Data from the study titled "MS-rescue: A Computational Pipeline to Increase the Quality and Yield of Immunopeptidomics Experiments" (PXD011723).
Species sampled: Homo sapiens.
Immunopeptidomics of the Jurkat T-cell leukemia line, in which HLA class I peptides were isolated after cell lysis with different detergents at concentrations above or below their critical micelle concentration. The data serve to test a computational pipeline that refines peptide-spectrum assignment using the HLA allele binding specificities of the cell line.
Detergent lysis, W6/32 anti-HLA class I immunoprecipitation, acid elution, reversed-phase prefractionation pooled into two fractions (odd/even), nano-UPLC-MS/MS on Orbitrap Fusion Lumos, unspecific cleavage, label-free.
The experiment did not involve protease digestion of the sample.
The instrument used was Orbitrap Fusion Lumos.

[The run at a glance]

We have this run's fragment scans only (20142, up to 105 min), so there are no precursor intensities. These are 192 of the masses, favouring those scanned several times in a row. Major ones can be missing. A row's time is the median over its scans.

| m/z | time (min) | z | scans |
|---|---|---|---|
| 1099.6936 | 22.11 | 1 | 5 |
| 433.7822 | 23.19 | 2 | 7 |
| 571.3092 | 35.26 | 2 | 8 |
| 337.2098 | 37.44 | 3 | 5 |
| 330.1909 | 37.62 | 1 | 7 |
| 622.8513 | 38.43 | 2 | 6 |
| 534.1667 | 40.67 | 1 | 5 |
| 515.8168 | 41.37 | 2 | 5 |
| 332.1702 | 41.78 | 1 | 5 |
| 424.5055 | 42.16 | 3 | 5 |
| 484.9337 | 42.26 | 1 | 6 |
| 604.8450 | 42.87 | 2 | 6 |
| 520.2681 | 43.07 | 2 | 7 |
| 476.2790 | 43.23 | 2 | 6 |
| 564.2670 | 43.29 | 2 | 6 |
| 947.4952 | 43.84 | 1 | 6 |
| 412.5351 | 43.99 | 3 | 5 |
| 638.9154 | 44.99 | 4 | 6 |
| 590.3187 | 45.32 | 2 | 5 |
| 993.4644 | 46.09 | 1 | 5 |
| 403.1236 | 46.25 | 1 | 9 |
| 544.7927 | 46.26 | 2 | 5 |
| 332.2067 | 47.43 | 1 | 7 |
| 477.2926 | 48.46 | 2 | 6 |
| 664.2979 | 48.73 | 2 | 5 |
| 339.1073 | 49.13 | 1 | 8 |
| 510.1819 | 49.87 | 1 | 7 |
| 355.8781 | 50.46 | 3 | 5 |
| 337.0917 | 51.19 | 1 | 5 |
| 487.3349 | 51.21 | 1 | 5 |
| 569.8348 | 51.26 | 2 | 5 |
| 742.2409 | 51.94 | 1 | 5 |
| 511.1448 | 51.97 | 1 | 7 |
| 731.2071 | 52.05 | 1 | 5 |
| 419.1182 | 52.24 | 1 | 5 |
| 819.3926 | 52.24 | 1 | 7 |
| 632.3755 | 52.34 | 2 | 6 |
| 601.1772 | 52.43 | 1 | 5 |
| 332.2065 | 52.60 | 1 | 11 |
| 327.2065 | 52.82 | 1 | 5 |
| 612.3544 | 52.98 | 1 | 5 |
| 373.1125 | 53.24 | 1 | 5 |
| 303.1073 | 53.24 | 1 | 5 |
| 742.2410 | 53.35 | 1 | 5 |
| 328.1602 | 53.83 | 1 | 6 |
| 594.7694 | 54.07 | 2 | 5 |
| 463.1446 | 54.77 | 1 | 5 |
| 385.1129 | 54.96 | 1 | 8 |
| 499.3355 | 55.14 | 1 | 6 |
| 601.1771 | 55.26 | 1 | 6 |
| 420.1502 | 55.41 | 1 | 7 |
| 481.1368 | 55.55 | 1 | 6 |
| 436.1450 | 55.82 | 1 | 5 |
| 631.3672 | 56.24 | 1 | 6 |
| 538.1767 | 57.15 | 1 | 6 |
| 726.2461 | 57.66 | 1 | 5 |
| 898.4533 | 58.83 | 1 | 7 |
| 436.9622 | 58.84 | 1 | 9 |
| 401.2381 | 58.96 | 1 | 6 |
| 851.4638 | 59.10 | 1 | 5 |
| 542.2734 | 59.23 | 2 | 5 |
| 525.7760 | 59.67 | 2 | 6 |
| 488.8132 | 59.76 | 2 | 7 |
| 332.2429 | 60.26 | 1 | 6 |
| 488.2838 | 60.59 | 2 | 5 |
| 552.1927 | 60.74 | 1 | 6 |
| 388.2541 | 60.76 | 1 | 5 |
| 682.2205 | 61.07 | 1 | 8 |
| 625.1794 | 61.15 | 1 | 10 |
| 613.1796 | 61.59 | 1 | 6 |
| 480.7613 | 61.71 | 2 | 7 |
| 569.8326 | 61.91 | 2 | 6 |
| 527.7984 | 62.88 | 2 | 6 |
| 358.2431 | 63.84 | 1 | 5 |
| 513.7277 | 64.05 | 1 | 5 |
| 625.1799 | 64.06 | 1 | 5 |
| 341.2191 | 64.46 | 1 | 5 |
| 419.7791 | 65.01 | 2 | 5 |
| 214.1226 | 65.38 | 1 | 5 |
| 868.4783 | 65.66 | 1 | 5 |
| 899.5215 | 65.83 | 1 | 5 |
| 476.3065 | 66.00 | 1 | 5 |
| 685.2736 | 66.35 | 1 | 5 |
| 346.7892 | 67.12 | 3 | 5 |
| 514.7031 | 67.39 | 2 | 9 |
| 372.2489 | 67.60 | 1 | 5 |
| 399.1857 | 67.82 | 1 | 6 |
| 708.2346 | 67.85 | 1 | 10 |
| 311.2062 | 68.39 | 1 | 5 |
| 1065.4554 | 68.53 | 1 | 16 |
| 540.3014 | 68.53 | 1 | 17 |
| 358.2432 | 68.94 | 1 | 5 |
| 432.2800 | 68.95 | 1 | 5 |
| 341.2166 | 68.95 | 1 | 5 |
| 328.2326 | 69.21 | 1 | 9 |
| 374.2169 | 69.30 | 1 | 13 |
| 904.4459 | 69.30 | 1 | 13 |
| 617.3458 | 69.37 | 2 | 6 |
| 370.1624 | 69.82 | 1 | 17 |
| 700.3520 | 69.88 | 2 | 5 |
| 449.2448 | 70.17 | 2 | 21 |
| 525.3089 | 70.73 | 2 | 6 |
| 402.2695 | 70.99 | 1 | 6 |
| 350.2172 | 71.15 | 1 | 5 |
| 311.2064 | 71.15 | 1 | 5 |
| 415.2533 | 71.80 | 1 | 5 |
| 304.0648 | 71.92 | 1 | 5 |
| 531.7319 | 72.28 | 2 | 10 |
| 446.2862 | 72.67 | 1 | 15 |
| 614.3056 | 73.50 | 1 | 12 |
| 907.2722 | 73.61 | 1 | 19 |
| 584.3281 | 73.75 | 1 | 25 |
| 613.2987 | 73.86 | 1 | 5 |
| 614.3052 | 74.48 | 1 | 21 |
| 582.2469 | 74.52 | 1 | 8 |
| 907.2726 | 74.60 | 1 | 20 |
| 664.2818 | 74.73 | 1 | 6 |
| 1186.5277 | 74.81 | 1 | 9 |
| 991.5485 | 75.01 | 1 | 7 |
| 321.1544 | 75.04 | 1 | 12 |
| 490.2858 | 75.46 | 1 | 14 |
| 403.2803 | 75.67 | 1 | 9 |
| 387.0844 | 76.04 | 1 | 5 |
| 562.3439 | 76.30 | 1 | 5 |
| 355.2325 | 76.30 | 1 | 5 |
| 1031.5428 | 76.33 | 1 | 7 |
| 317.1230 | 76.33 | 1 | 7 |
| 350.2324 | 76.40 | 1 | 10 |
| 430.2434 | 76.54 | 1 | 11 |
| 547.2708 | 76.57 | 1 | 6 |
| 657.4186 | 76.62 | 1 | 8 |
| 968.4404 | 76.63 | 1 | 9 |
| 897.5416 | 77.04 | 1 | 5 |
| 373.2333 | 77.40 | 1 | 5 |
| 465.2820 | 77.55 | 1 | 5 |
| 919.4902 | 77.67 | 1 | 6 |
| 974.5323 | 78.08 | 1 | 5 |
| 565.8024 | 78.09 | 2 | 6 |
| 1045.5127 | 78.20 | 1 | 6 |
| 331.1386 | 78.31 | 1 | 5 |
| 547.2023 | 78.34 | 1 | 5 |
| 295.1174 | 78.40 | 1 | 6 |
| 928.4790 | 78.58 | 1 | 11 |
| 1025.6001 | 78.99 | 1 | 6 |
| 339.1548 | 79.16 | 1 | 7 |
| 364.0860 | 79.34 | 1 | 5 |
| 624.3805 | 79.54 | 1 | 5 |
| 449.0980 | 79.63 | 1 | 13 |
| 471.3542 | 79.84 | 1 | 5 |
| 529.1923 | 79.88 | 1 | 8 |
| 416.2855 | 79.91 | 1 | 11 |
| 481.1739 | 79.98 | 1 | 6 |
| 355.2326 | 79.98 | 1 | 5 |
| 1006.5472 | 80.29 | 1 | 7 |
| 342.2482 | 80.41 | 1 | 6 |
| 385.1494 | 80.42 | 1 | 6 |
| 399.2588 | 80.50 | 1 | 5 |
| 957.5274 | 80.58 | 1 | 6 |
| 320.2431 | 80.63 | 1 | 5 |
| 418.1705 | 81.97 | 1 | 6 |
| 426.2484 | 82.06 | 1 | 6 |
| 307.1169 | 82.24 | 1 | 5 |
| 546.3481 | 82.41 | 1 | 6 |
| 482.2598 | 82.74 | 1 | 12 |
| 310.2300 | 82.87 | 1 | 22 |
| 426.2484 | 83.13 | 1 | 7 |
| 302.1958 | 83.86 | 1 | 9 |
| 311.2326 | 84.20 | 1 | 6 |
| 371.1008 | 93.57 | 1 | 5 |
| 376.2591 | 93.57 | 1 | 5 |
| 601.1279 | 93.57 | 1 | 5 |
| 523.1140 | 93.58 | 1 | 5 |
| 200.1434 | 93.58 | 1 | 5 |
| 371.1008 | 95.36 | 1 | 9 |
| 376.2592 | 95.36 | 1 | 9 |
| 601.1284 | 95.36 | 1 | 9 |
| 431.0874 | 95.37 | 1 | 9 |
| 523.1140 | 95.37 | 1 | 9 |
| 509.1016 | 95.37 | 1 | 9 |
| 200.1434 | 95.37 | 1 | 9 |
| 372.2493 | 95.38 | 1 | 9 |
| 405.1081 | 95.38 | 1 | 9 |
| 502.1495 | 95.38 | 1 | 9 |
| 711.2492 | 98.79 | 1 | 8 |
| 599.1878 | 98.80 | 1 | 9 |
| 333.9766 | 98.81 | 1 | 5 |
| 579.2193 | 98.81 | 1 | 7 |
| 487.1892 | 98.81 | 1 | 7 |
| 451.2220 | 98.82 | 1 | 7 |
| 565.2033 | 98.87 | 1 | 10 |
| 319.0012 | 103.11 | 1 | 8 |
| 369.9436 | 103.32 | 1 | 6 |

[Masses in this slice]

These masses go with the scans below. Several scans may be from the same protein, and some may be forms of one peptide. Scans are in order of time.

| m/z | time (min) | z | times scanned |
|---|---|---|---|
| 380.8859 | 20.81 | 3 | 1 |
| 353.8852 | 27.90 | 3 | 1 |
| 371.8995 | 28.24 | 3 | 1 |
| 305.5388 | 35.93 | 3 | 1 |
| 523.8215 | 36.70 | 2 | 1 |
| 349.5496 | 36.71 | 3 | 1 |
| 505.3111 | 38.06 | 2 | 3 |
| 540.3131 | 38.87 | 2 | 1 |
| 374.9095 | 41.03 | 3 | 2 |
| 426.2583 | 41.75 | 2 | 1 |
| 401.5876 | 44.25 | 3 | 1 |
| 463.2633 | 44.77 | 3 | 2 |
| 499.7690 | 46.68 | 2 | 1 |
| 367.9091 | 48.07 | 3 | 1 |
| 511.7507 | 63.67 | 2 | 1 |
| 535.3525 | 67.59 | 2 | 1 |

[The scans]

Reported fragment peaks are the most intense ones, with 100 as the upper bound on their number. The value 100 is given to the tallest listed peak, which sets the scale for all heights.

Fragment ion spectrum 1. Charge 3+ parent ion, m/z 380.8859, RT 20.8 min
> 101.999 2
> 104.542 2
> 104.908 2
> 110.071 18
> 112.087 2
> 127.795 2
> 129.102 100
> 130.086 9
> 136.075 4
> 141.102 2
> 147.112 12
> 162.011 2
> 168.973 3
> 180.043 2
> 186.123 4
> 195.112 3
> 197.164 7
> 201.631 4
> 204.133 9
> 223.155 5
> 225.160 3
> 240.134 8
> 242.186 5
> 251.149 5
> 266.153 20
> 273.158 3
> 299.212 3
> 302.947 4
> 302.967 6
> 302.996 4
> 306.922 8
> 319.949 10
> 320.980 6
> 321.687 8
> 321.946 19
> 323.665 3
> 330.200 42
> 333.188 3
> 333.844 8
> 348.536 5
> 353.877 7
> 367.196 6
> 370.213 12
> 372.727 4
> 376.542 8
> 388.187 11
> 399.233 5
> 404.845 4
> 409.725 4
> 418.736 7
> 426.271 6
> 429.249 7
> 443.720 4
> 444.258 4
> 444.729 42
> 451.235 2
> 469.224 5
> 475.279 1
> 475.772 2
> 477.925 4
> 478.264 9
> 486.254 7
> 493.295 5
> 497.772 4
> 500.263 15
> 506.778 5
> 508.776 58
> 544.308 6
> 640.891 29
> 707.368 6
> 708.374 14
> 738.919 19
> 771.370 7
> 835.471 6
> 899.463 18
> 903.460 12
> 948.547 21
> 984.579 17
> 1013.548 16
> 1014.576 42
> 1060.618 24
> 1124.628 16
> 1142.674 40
Peak annotations:
147.112 y1 +K
204.133 y2 +G
367.196 y3 +Y
771.370 y6 +EKM[Oxidation]
899.463 y7 +K
506.778 y8^2+ +I
242.186 b2 +KI
497.772 b8^2+
129.102 y1-18
130.086 y1-17
186.123 y2-18
707.368 y6-64
948.547 y8-64
225.160 b2-17
136.075 imm Y
Possible sequences:
  KIKEKM[Oxidation]YGK (0.90)

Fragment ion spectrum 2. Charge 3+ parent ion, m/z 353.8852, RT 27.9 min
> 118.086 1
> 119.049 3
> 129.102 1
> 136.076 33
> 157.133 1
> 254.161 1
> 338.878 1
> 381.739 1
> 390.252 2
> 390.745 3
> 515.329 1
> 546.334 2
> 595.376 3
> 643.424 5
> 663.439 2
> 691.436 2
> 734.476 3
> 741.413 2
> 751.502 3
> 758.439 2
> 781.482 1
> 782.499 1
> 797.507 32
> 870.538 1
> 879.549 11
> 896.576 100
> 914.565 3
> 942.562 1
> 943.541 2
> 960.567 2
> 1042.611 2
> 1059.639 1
Peak annotations:
118.086 y1 +V
515.329 y5
643.424 y6 +K
896.576 y8 +PR
758.439 b6
942.562 b8 +IA
782.499 y7-17
879.549 y8-17
741.413 b6-17
914.565 a8
1059.639 p
254.161 internal PR
595.376 internal PRKGR
136.076 imm Y
Possible sequences:
  YPRKGRIAV (0.99)

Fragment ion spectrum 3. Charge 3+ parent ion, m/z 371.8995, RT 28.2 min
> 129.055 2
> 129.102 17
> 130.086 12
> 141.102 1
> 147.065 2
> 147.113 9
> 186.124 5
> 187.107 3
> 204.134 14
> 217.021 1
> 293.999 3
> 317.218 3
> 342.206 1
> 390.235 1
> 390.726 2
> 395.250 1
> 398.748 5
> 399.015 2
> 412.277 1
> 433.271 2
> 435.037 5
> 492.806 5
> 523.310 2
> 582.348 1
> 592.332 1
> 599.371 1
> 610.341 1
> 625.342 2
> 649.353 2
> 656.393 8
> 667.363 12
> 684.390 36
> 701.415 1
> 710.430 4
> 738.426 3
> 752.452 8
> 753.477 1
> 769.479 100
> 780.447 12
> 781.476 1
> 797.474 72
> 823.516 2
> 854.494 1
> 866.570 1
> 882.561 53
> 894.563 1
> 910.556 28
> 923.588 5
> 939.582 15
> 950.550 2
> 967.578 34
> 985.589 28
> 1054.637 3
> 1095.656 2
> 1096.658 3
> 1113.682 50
Peak annotations:
147.113 y1 +K
204.134 y2 +G
317.218 y3 +L
797.474 b6
910.556 b7 +L
967.578 b8 +G
129.102 y1-18
130.086 y1-17
186.124 y2-18
187.107 y2-17
523.310 b4-17
780.447 b6-17
390.235 b6-18^2+
390.726 b6-17^2+
950.550 b8-17
769.479 a6
882.561 a7
939.582 a8
1113.682 p
Possible sequences:
  RVQRKELGK (0.90)

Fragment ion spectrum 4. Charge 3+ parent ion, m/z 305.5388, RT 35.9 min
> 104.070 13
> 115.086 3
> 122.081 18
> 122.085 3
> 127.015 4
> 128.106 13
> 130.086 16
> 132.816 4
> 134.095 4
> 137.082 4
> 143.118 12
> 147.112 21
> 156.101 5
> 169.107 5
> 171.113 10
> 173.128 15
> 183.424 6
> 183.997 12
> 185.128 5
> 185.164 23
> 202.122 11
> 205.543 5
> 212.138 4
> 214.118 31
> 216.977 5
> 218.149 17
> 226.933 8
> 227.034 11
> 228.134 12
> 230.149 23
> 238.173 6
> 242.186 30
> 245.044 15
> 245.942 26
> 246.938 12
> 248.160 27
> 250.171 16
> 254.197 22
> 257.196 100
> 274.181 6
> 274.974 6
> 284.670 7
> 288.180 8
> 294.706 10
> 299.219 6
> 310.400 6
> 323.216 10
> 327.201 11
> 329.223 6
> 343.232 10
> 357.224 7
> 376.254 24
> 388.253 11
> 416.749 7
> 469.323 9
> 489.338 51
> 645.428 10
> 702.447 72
Peak annotations:
147.112 y1 +K
248.160 y2 +T
376.254 y3 +K
489.338 y4 +L
294.706 y5^2+ +V
645.428 y6 +G
323.216 y6^2+
702.447 y7 +G
327.201 b4
130.086 y1-17
230.149 y2-18
185.164 a2
242.186 a3
214.118 internal GGV
228.134 internal LGG
343.232 internal LKT
Possible sequences:
  VLGGVLKTK (0.99)

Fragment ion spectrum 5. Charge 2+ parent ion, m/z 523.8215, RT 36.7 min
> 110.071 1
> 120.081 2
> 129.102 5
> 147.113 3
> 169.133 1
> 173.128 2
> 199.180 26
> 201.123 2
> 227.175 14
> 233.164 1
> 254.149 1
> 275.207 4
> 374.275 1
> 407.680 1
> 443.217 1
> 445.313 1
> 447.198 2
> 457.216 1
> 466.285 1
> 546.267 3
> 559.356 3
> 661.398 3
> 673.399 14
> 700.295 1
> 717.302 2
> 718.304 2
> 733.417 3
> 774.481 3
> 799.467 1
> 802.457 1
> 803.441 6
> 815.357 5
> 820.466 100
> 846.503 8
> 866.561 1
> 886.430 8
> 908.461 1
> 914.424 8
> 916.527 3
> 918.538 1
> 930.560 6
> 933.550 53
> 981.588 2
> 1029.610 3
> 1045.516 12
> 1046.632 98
Peak annotations:
147.113 y1 +K
275.207 y2 +K
374.275 y3 +V
445.313 y4 +A
559.356 y5 +N
673.399 y6 +N
820.466 y7 +F
933.550 y8 +L
227.175 b2 +IL
129.102 y1-18
803.441 y7-17
916.527 y8-17
199.180 a2
1046.632 p
447.198 internal FNNA
120.081 imm F
Possible sequences:
  ILFNNAVKK (0.99)

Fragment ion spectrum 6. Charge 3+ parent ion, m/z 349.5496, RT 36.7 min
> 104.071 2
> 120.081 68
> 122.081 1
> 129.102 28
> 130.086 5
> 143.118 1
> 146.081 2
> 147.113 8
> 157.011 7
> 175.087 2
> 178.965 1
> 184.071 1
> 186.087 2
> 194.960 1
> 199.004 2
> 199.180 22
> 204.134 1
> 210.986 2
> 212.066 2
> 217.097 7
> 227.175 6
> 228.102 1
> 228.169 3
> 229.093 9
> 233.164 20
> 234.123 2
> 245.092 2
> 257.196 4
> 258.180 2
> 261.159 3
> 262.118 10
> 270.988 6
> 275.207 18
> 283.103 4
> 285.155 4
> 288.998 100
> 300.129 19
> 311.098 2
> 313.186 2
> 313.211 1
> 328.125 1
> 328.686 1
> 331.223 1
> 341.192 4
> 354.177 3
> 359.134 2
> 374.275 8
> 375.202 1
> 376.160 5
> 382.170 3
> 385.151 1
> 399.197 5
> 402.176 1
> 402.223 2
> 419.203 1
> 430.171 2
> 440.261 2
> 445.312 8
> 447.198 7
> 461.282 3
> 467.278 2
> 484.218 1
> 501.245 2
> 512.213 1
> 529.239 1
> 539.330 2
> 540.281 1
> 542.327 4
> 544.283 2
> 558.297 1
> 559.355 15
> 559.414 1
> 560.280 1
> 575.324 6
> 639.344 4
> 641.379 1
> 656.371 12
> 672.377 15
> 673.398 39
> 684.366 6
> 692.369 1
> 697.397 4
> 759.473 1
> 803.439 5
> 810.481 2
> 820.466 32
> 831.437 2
Same neutral mass as scan 5, at another charge and at about the same time. Shared peaks include that scan's b2, y1, y2, y3, y4, y5, y6 and y7.
Peak annotations:
147.113 y1 +K
275.207 y2 +K
374.275 y3 +V
445.312 y4 +A
559.355 y5 +N
673.398 y6 +N
820.466 y7 +F
467.278 y8^2+ +L
227.175 b2 +IL
129.102 y1-18
130.086 y1-17
257.196 y2-18
258.180 y2-17
542.327 y5-17
656.371 y6-17
328.686 y6-17^2+
803.439 y7-17
402.223 y7-17^2+
199.180 a2
186.087 internal NA
228.169 internal VK
229.093 internal NN
233.164 internal LF-28
234.123 internal FN-28
261.159 internal LF
262.118 internal FN
285.155 internal NAV
300.129 internal NNA
375.202 internal LFN
376.160 internal FNN
399.197 internal NNAV
447.198 internal FNNA
120.081 imm F
Possible sequences:
  ILFNNAVKK (0.99)

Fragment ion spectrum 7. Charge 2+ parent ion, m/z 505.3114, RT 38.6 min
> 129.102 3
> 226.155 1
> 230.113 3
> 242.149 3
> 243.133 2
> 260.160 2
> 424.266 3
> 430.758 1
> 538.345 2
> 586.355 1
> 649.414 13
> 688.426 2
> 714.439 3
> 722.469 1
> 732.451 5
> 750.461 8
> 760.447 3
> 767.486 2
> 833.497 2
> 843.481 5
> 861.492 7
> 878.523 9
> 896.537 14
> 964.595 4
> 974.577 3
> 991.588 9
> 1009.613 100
Peak annotations:
260.160 y2 +QL
586.355 y5 +PKT
424.266 b4
649.414 b6 +PK
750.461 b7 +T
878.523 b8 +Q
242.149 y2-18
243.133 y2-17
732.451 b7-18
861.492 b8-17
430.758 b8-18^2+
722.469 a7
1009.613 p
Possible sequences:
  GPRLPKTQL (0.99)

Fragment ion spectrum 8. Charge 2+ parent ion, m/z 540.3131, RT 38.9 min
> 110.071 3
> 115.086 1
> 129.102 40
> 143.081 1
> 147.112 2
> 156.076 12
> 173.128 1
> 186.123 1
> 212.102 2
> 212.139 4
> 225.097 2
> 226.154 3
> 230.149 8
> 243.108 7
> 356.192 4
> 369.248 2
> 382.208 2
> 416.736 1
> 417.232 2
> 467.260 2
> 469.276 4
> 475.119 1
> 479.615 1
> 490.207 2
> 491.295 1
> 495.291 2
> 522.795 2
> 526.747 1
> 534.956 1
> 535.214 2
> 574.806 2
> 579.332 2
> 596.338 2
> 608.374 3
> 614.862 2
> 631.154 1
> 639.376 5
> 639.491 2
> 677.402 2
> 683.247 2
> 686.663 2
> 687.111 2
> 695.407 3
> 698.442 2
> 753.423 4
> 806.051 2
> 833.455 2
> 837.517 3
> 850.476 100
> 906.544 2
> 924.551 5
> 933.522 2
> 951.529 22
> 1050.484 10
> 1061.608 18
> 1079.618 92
Peak annotations:
156.076 y1 +H
243.108 y2 +S
356.192 y3 +L
469.276 y4 +I
639.376 y6 +GL
753.423 y7 +N
850.476 y8 +P
951.529 y9 +T
230.149 b2 +KT
837.517 b8
924.551 b9 +S
225.097 y2-18
833.455 y8-17
416.736 y8-18^2+
417.232 y8-17^2+
933.522 y9-18
467.260 y9-18^2+
212.139 b2-18
906.544 b9-18
1079.618 p
212.102 internal PN
382.208 internal PNGL
495.291 internal PNGLI
608.374 internal PNGLIL
110.071 imm H
Possible sequences:
  KTPNGLILSH (0.99)

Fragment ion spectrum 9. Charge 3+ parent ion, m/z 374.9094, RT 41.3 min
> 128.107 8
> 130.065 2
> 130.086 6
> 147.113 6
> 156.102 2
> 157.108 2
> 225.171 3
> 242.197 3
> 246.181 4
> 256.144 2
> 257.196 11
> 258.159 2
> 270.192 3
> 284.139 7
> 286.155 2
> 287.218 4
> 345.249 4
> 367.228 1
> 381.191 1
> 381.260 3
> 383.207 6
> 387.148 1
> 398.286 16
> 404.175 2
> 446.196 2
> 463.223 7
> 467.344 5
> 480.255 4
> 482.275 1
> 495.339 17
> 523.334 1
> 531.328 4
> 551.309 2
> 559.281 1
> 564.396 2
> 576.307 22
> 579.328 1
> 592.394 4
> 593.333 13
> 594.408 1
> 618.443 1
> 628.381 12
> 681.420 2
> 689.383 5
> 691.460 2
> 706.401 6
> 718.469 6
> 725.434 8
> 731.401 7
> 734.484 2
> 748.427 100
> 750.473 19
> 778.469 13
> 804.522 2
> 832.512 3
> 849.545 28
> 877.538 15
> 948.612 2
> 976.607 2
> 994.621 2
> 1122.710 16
Peak annotations:
147.113 y1 +K
246.181 y2 +V
345.249 y3 +V
531.328 y4 +W
628.381 y5 +P
725.434 y6 +P
270.192 b2 +RI
398.286 b3 +K
495.339 b4 +P
592.394 b5 +P
778.469 b6 +W
877.538 b7 +V
976.607 b8 +V
130.086 y1-17
381.260 b3-17
242.197 a2
467.344 a4
564.396 a5
750.473 a6
849.545 a7
948.612 a8
1122.710 p
381.191 internal PPW
383.207 internal PWV
482.275 internal PWVV
579.328 internal PPWVV
Possible sequences:
  RIKPPWVVK (0.99)

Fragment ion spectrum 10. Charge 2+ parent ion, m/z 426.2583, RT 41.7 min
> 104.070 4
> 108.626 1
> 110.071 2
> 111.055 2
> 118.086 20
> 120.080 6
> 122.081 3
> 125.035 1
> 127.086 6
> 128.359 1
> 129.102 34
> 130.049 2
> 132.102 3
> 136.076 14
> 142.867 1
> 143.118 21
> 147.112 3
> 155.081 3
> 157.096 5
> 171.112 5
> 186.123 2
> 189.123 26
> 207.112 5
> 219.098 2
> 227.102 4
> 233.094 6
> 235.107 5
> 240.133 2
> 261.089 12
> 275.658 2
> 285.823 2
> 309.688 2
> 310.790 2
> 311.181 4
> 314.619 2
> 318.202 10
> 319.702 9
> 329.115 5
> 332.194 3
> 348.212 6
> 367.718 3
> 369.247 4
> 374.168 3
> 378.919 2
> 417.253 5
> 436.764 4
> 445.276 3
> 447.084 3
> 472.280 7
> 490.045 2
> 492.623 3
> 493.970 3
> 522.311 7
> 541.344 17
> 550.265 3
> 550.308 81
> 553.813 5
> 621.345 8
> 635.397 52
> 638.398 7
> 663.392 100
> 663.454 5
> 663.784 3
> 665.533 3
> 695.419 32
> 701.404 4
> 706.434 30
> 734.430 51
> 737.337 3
Peak annotations:
118.086 y1 +V
189.123 y2 +A
155.081 b2 +GP
311.181 b3 +R
550.308 b6 +PAA
275.658 b6^2+
663.392 b7 +I
734.430 b8 +A
367.718 b8^2+
171.112 y2-18
127.086 a2
522.311 a6
635.397 a7
706.434 a8
417.253 p-18^2+
240.133 internal PAA
Possible sequences:
  GPRPAAIAV (0.99)

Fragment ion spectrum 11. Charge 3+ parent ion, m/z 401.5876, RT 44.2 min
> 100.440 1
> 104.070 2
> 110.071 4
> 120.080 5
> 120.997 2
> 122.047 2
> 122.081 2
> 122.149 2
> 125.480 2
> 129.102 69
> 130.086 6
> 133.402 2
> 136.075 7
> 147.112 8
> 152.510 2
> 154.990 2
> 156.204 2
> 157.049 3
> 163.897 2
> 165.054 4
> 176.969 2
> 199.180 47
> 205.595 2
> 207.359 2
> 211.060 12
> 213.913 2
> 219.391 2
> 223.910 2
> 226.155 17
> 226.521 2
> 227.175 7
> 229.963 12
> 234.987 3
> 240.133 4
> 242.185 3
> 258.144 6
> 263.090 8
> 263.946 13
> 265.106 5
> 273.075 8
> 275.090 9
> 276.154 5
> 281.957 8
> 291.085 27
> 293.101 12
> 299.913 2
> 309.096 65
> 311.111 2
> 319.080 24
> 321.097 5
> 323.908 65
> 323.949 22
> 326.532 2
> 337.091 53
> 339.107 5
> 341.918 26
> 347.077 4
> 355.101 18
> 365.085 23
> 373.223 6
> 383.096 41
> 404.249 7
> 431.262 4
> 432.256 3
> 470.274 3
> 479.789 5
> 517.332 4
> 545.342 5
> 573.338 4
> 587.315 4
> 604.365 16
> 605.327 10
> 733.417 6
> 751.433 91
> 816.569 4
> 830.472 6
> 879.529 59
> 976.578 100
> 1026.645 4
Peak annotations:
147.112 y1 +K
276.154 y2 +E
404.249 y3 +K
517.332 y4 +L
604.365 y5 +S
751.433 y6 +F
879.529 y7 +K
976.578 y8 +P
545.342 y9^2+ +L
227.175 b2 +LL
129.102 y1-18
130.086 y1-17
258.144 y2-18
733.417 y6-18
431.262 y7-18^2+
479.789 y8-18^2+
199.180 a2
373.223 internal PKF
573.338 internal PKFSL
120.080 imm F
Possible sequences:
  LLPKFSLKEK (0.99)

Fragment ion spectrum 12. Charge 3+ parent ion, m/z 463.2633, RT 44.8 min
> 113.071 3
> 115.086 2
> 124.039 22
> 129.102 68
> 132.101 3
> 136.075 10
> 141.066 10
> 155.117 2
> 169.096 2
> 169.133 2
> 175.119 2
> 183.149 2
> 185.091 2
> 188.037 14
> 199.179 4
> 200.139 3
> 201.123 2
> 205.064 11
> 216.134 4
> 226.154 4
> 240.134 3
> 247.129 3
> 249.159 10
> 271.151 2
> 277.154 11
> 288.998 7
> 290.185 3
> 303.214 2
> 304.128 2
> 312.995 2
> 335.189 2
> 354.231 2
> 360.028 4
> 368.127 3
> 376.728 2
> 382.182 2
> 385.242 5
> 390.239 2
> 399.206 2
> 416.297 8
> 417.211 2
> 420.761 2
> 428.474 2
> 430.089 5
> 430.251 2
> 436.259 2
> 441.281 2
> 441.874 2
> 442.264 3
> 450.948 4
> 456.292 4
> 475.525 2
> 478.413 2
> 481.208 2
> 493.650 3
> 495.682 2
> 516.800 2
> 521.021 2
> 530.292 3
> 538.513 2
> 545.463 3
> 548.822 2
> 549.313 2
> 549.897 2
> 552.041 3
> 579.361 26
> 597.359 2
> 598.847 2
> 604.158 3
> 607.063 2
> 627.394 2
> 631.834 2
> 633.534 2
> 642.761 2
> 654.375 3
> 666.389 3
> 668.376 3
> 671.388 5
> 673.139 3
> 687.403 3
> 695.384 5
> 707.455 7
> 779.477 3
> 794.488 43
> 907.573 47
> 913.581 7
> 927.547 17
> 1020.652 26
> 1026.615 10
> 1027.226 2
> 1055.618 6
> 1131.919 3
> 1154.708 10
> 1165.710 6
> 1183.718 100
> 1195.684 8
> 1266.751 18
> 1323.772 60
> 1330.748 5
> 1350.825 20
Peak annotations:
303.214 y2 +RK
416.297 y3 +I
579.361 y4 +Y
290.185 y4^2+
707.455 y5 +K
354.231 y5^2+
794.488 y6 +S
907.573 y7 +I
1020.652 y8 +L
1183.718 y9 +Y
1330.748 y10 +M[Oxidation]
205.064 b2 +GM[Oxidation]
368.127 b3 +Y
481.208 b4 +L
129.102 y1-18
200.139 y3-17^2+
1165.710 y9-18
1266.751 y10-64
141.066 b2-64
304.128 b3-64
417.211 b4-64
390.239 internal YLI
136.075 imm Y
Possible sequences:
  GM[Oxidation]YLISKYIRK (0.99)

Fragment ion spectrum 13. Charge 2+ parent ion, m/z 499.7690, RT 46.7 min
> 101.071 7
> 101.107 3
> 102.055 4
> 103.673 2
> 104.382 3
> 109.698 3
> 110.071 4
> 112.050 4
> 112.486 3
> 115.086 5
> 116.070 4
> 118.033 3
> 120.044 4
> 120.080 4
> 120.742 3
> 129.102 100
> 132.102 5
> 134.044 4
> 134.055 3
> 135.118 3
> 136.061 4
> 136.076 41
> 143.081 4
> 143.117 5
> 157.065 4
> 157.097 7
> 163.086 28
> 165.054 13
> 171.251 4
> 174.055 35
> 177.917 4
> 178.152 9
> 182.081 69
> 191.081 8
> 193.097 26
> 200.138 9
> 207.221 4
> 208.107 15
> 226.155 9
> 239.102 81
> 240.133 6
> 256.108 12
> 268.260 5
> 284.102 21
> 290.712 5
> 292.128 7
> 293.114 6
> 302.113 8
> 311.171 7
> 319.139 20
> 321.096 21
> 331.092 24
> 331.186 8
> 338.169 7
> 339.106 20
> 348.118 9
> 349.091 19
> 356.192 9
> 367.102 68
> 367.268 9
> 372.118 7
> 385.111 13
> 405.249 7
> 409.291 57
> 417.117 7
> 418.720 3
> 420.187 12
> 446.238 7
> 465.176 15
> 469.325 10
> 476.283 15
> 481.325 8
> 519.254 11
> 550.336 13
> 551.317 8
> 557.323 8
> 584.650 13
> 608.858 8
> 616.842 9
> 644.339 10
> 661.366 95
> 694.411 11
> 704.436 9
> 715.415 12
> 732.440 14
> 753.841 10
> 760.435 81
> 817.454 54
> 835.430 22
Peak annotations:
182.081 y1 +Y
239.102 y2 +G
338.169 y3 +V
405.249 b3 +KLY
476.283 b4 +A
661.366 b6 +GQ
331.186 b6^2+
760.435 b7 +V
817.454 b8 +G
644.339 b6-17
101.107 a1
732.440 a7
292.128 internal YAG
356.192 internal AGQV
420.187 internal YAGQ
101.071 imm Q
136.076 imm Y
Possible sequences:
  KLYAGQVGY (0.99)

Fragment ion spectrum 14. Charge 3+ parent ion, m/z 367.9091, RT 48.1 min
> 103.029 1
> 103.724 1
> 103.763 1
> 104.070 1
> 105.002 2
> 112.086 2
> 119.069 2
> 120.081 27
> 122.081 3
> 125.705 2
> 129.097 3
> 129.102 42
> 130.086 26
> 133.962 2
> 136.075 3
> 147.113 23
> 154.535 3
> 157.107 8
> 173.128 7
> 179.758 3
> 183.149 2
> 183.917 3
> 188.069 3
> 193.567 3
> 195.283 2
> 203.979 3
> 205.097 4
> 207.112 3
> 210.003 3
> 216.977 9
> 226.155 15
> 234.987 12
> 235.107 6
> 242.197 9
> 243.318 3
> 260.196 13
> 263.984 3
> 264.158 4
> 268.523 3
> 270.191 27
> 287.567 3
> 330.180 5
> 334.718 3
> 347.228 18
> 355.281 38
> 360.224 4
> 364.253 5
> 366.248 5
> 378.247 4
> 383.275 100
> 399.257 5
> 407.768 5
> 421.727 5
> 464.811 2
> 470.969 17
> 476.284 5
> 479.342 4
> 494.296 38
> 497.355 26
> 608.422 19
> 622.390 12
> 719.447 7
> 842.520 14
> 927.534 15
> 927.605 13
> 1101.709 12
Peak annotations:
147.113 y1 +K
260.196 y2 +L
347.228 y3 +S
494.296 y4 +F
622.390 y5 +K
719.447 y6 +P
360.224 y6^2+
270.191 b2 +RL
383.275 b3 +L
608.422 b5 +PK
378.247 b6^2+ +F
842.520 b7 +S
129.102 y1-18
130.086 y1-17
476.284 y4-18
927.605 y8-18
366.248 b3-17
242.197 a2
355.281 a3
1101.709 p
207.112 internal FS-28
226.155 internal PK
235.107 internal FS
112.086 imm R-17
120.081 imm F
Possible sequences:
  RLLPKFSLK (0.99)

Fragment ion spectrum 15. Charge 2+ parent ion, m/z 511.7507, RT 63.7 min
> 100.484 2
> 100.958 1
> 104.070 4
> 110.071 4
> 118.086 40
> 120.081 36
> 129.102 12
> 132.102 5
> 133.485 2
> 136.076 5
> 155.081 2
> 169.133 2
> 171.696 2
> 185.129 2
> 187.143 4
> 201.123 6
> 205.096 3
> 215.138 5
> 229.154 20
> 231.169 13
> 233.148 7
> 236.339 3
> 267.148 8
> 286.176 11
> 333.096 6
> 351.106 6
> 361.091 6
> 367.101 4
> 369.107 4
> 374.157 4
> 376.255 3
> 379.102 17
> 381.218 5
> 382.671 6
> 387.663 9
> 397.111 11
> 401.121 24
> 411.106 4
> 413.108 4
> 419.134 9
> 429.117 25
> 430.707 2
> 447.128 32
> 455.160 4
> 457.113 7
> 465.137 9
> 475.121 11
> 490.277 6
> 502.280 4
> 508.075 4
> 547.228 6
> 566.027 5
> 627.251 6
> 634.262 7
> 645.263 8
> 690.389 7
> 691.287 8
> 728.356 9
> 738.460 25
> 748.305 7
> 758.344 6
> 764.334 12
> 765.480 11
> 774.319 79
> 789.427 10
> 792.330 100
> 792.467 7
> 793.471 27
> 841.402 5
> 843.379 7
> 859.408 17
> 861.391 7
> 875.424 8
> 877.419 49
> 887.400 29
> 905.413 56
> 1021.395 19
Peak annotations:
118.086 y1 +V
231.169 y2 +L
728.356 y7
875.424 y8 +F
547.228 b4
634.262 b5 +S
691.287 b6 +G
792.330 b7 +T
905.413 b8 +L
774.319 b7-18
387.663 b7-18^2+
887.400 b8-18
267.148 a2
764.334 a7
877.419 a8
187.143 internal TL-28
215.138 internal TL
110.071 imm H
120.081 imm F
Possible sequences:
  FFDHSGTLV (0.99)

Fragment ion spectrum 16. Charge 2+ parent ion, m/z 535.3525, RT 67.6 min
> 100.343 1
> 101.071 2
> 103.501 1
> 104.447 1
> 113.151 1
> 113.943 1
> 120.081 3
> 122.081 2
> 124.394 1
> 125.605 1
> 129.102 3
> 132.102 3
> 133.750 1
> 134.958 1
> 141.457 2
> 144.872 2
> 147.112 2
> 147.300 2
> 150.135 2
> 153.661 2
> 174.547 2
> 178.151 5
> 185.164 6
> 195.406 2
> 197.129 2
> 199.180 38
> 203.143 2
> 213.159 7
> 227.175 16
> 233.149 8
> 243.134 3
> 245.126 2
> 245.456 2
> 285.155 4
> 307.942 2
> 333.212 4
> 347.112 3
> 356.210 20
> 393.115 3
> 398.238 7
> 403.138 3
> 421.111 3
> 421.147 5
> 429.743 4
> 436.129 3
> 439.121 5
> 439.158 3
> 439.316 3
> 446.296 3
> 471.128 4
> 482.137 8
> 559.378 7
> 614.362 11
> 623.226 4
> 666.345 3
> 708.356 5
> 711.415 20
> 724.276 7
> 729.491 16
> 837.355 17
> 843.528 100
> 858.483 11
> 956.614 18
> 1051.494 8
Peak annotations:
147.112 y1 +K
333.212 y3 +SV
446.296 y4 +I
559.378 y5 +I
729.491 y7 +GI
843.528 y8 +N
956.614 y9 +I
227.175 b2 +II
398.238 b4 +NG
129.102 y1-18
199.180 a2
285.155 internal ING
Possible sequences:
  IINGIIISVK (0.99)

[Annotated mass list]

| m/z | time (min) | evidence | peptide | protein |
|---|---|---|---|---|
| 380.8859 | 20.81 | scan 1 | KIKEKM[Oxidation]YGK | PSMC3IP |
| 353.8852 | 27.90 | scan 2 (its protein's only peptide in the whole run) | YPRKGRIAV | DPYSL2 (or a close relative) (rests on one peptide) |
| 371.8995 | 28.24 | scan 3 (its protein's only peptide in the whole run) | RVQRKELGK | PPM1H (rests on one peptide) |
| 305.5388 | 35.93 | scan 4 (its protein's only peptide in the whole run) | VLGGVLKTK | RNF169 (rests on one peptide) |
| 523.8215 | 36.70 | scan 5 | ILFNNAVKK | ASNS |
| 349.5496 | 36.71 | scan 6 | ILFNNAVKK | ASNS |
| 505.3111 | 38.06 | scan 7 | GPRLPKTQL | MYO7B |
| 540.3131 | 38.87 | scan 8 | KTPNGLILSH | RPF1 |
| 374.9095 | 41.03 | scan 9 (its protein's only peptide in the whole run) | RIKPPWVVK | ASXL1 (rests on one peptide) |
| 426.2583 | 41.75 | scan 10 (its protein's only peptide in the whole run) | GPRPAAIAV | SLC2A1 (rests on one peptide) |
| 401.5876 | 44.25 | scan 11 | LLPKFSLKEK | NCAPD3 |
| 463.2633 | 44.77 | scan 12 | GM[Oxidation]YLISKYIRK | ASNS |
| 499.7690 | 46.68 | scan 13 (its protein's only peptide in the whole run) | KLYAGQVGY | GUF1 (rests on one peptide) |
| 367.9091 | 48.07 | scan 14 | RLLPKFSLK | NCAPD3 |
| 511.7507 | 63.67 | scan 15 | FFDHSGTLV | SPCS2 |
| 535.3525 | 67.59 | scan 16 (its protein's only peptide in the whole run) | IINGIIISVK | HVCN1 (rests on one peptide) |

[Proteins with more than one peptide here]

- Scans 5, 6 and 12: 2 peptides of Asparagine synthetase [glutamine-hydrolyzing] (ASNS, P08243). These scans cover residues 237-245 and 344-354 of its 561 residues.
- Scans 11 and 14: 2 peptides of Condensin-2 complex subunit D3 (NCAPD3, P42695). These scans cover residues 225-235 of its 1498 residues.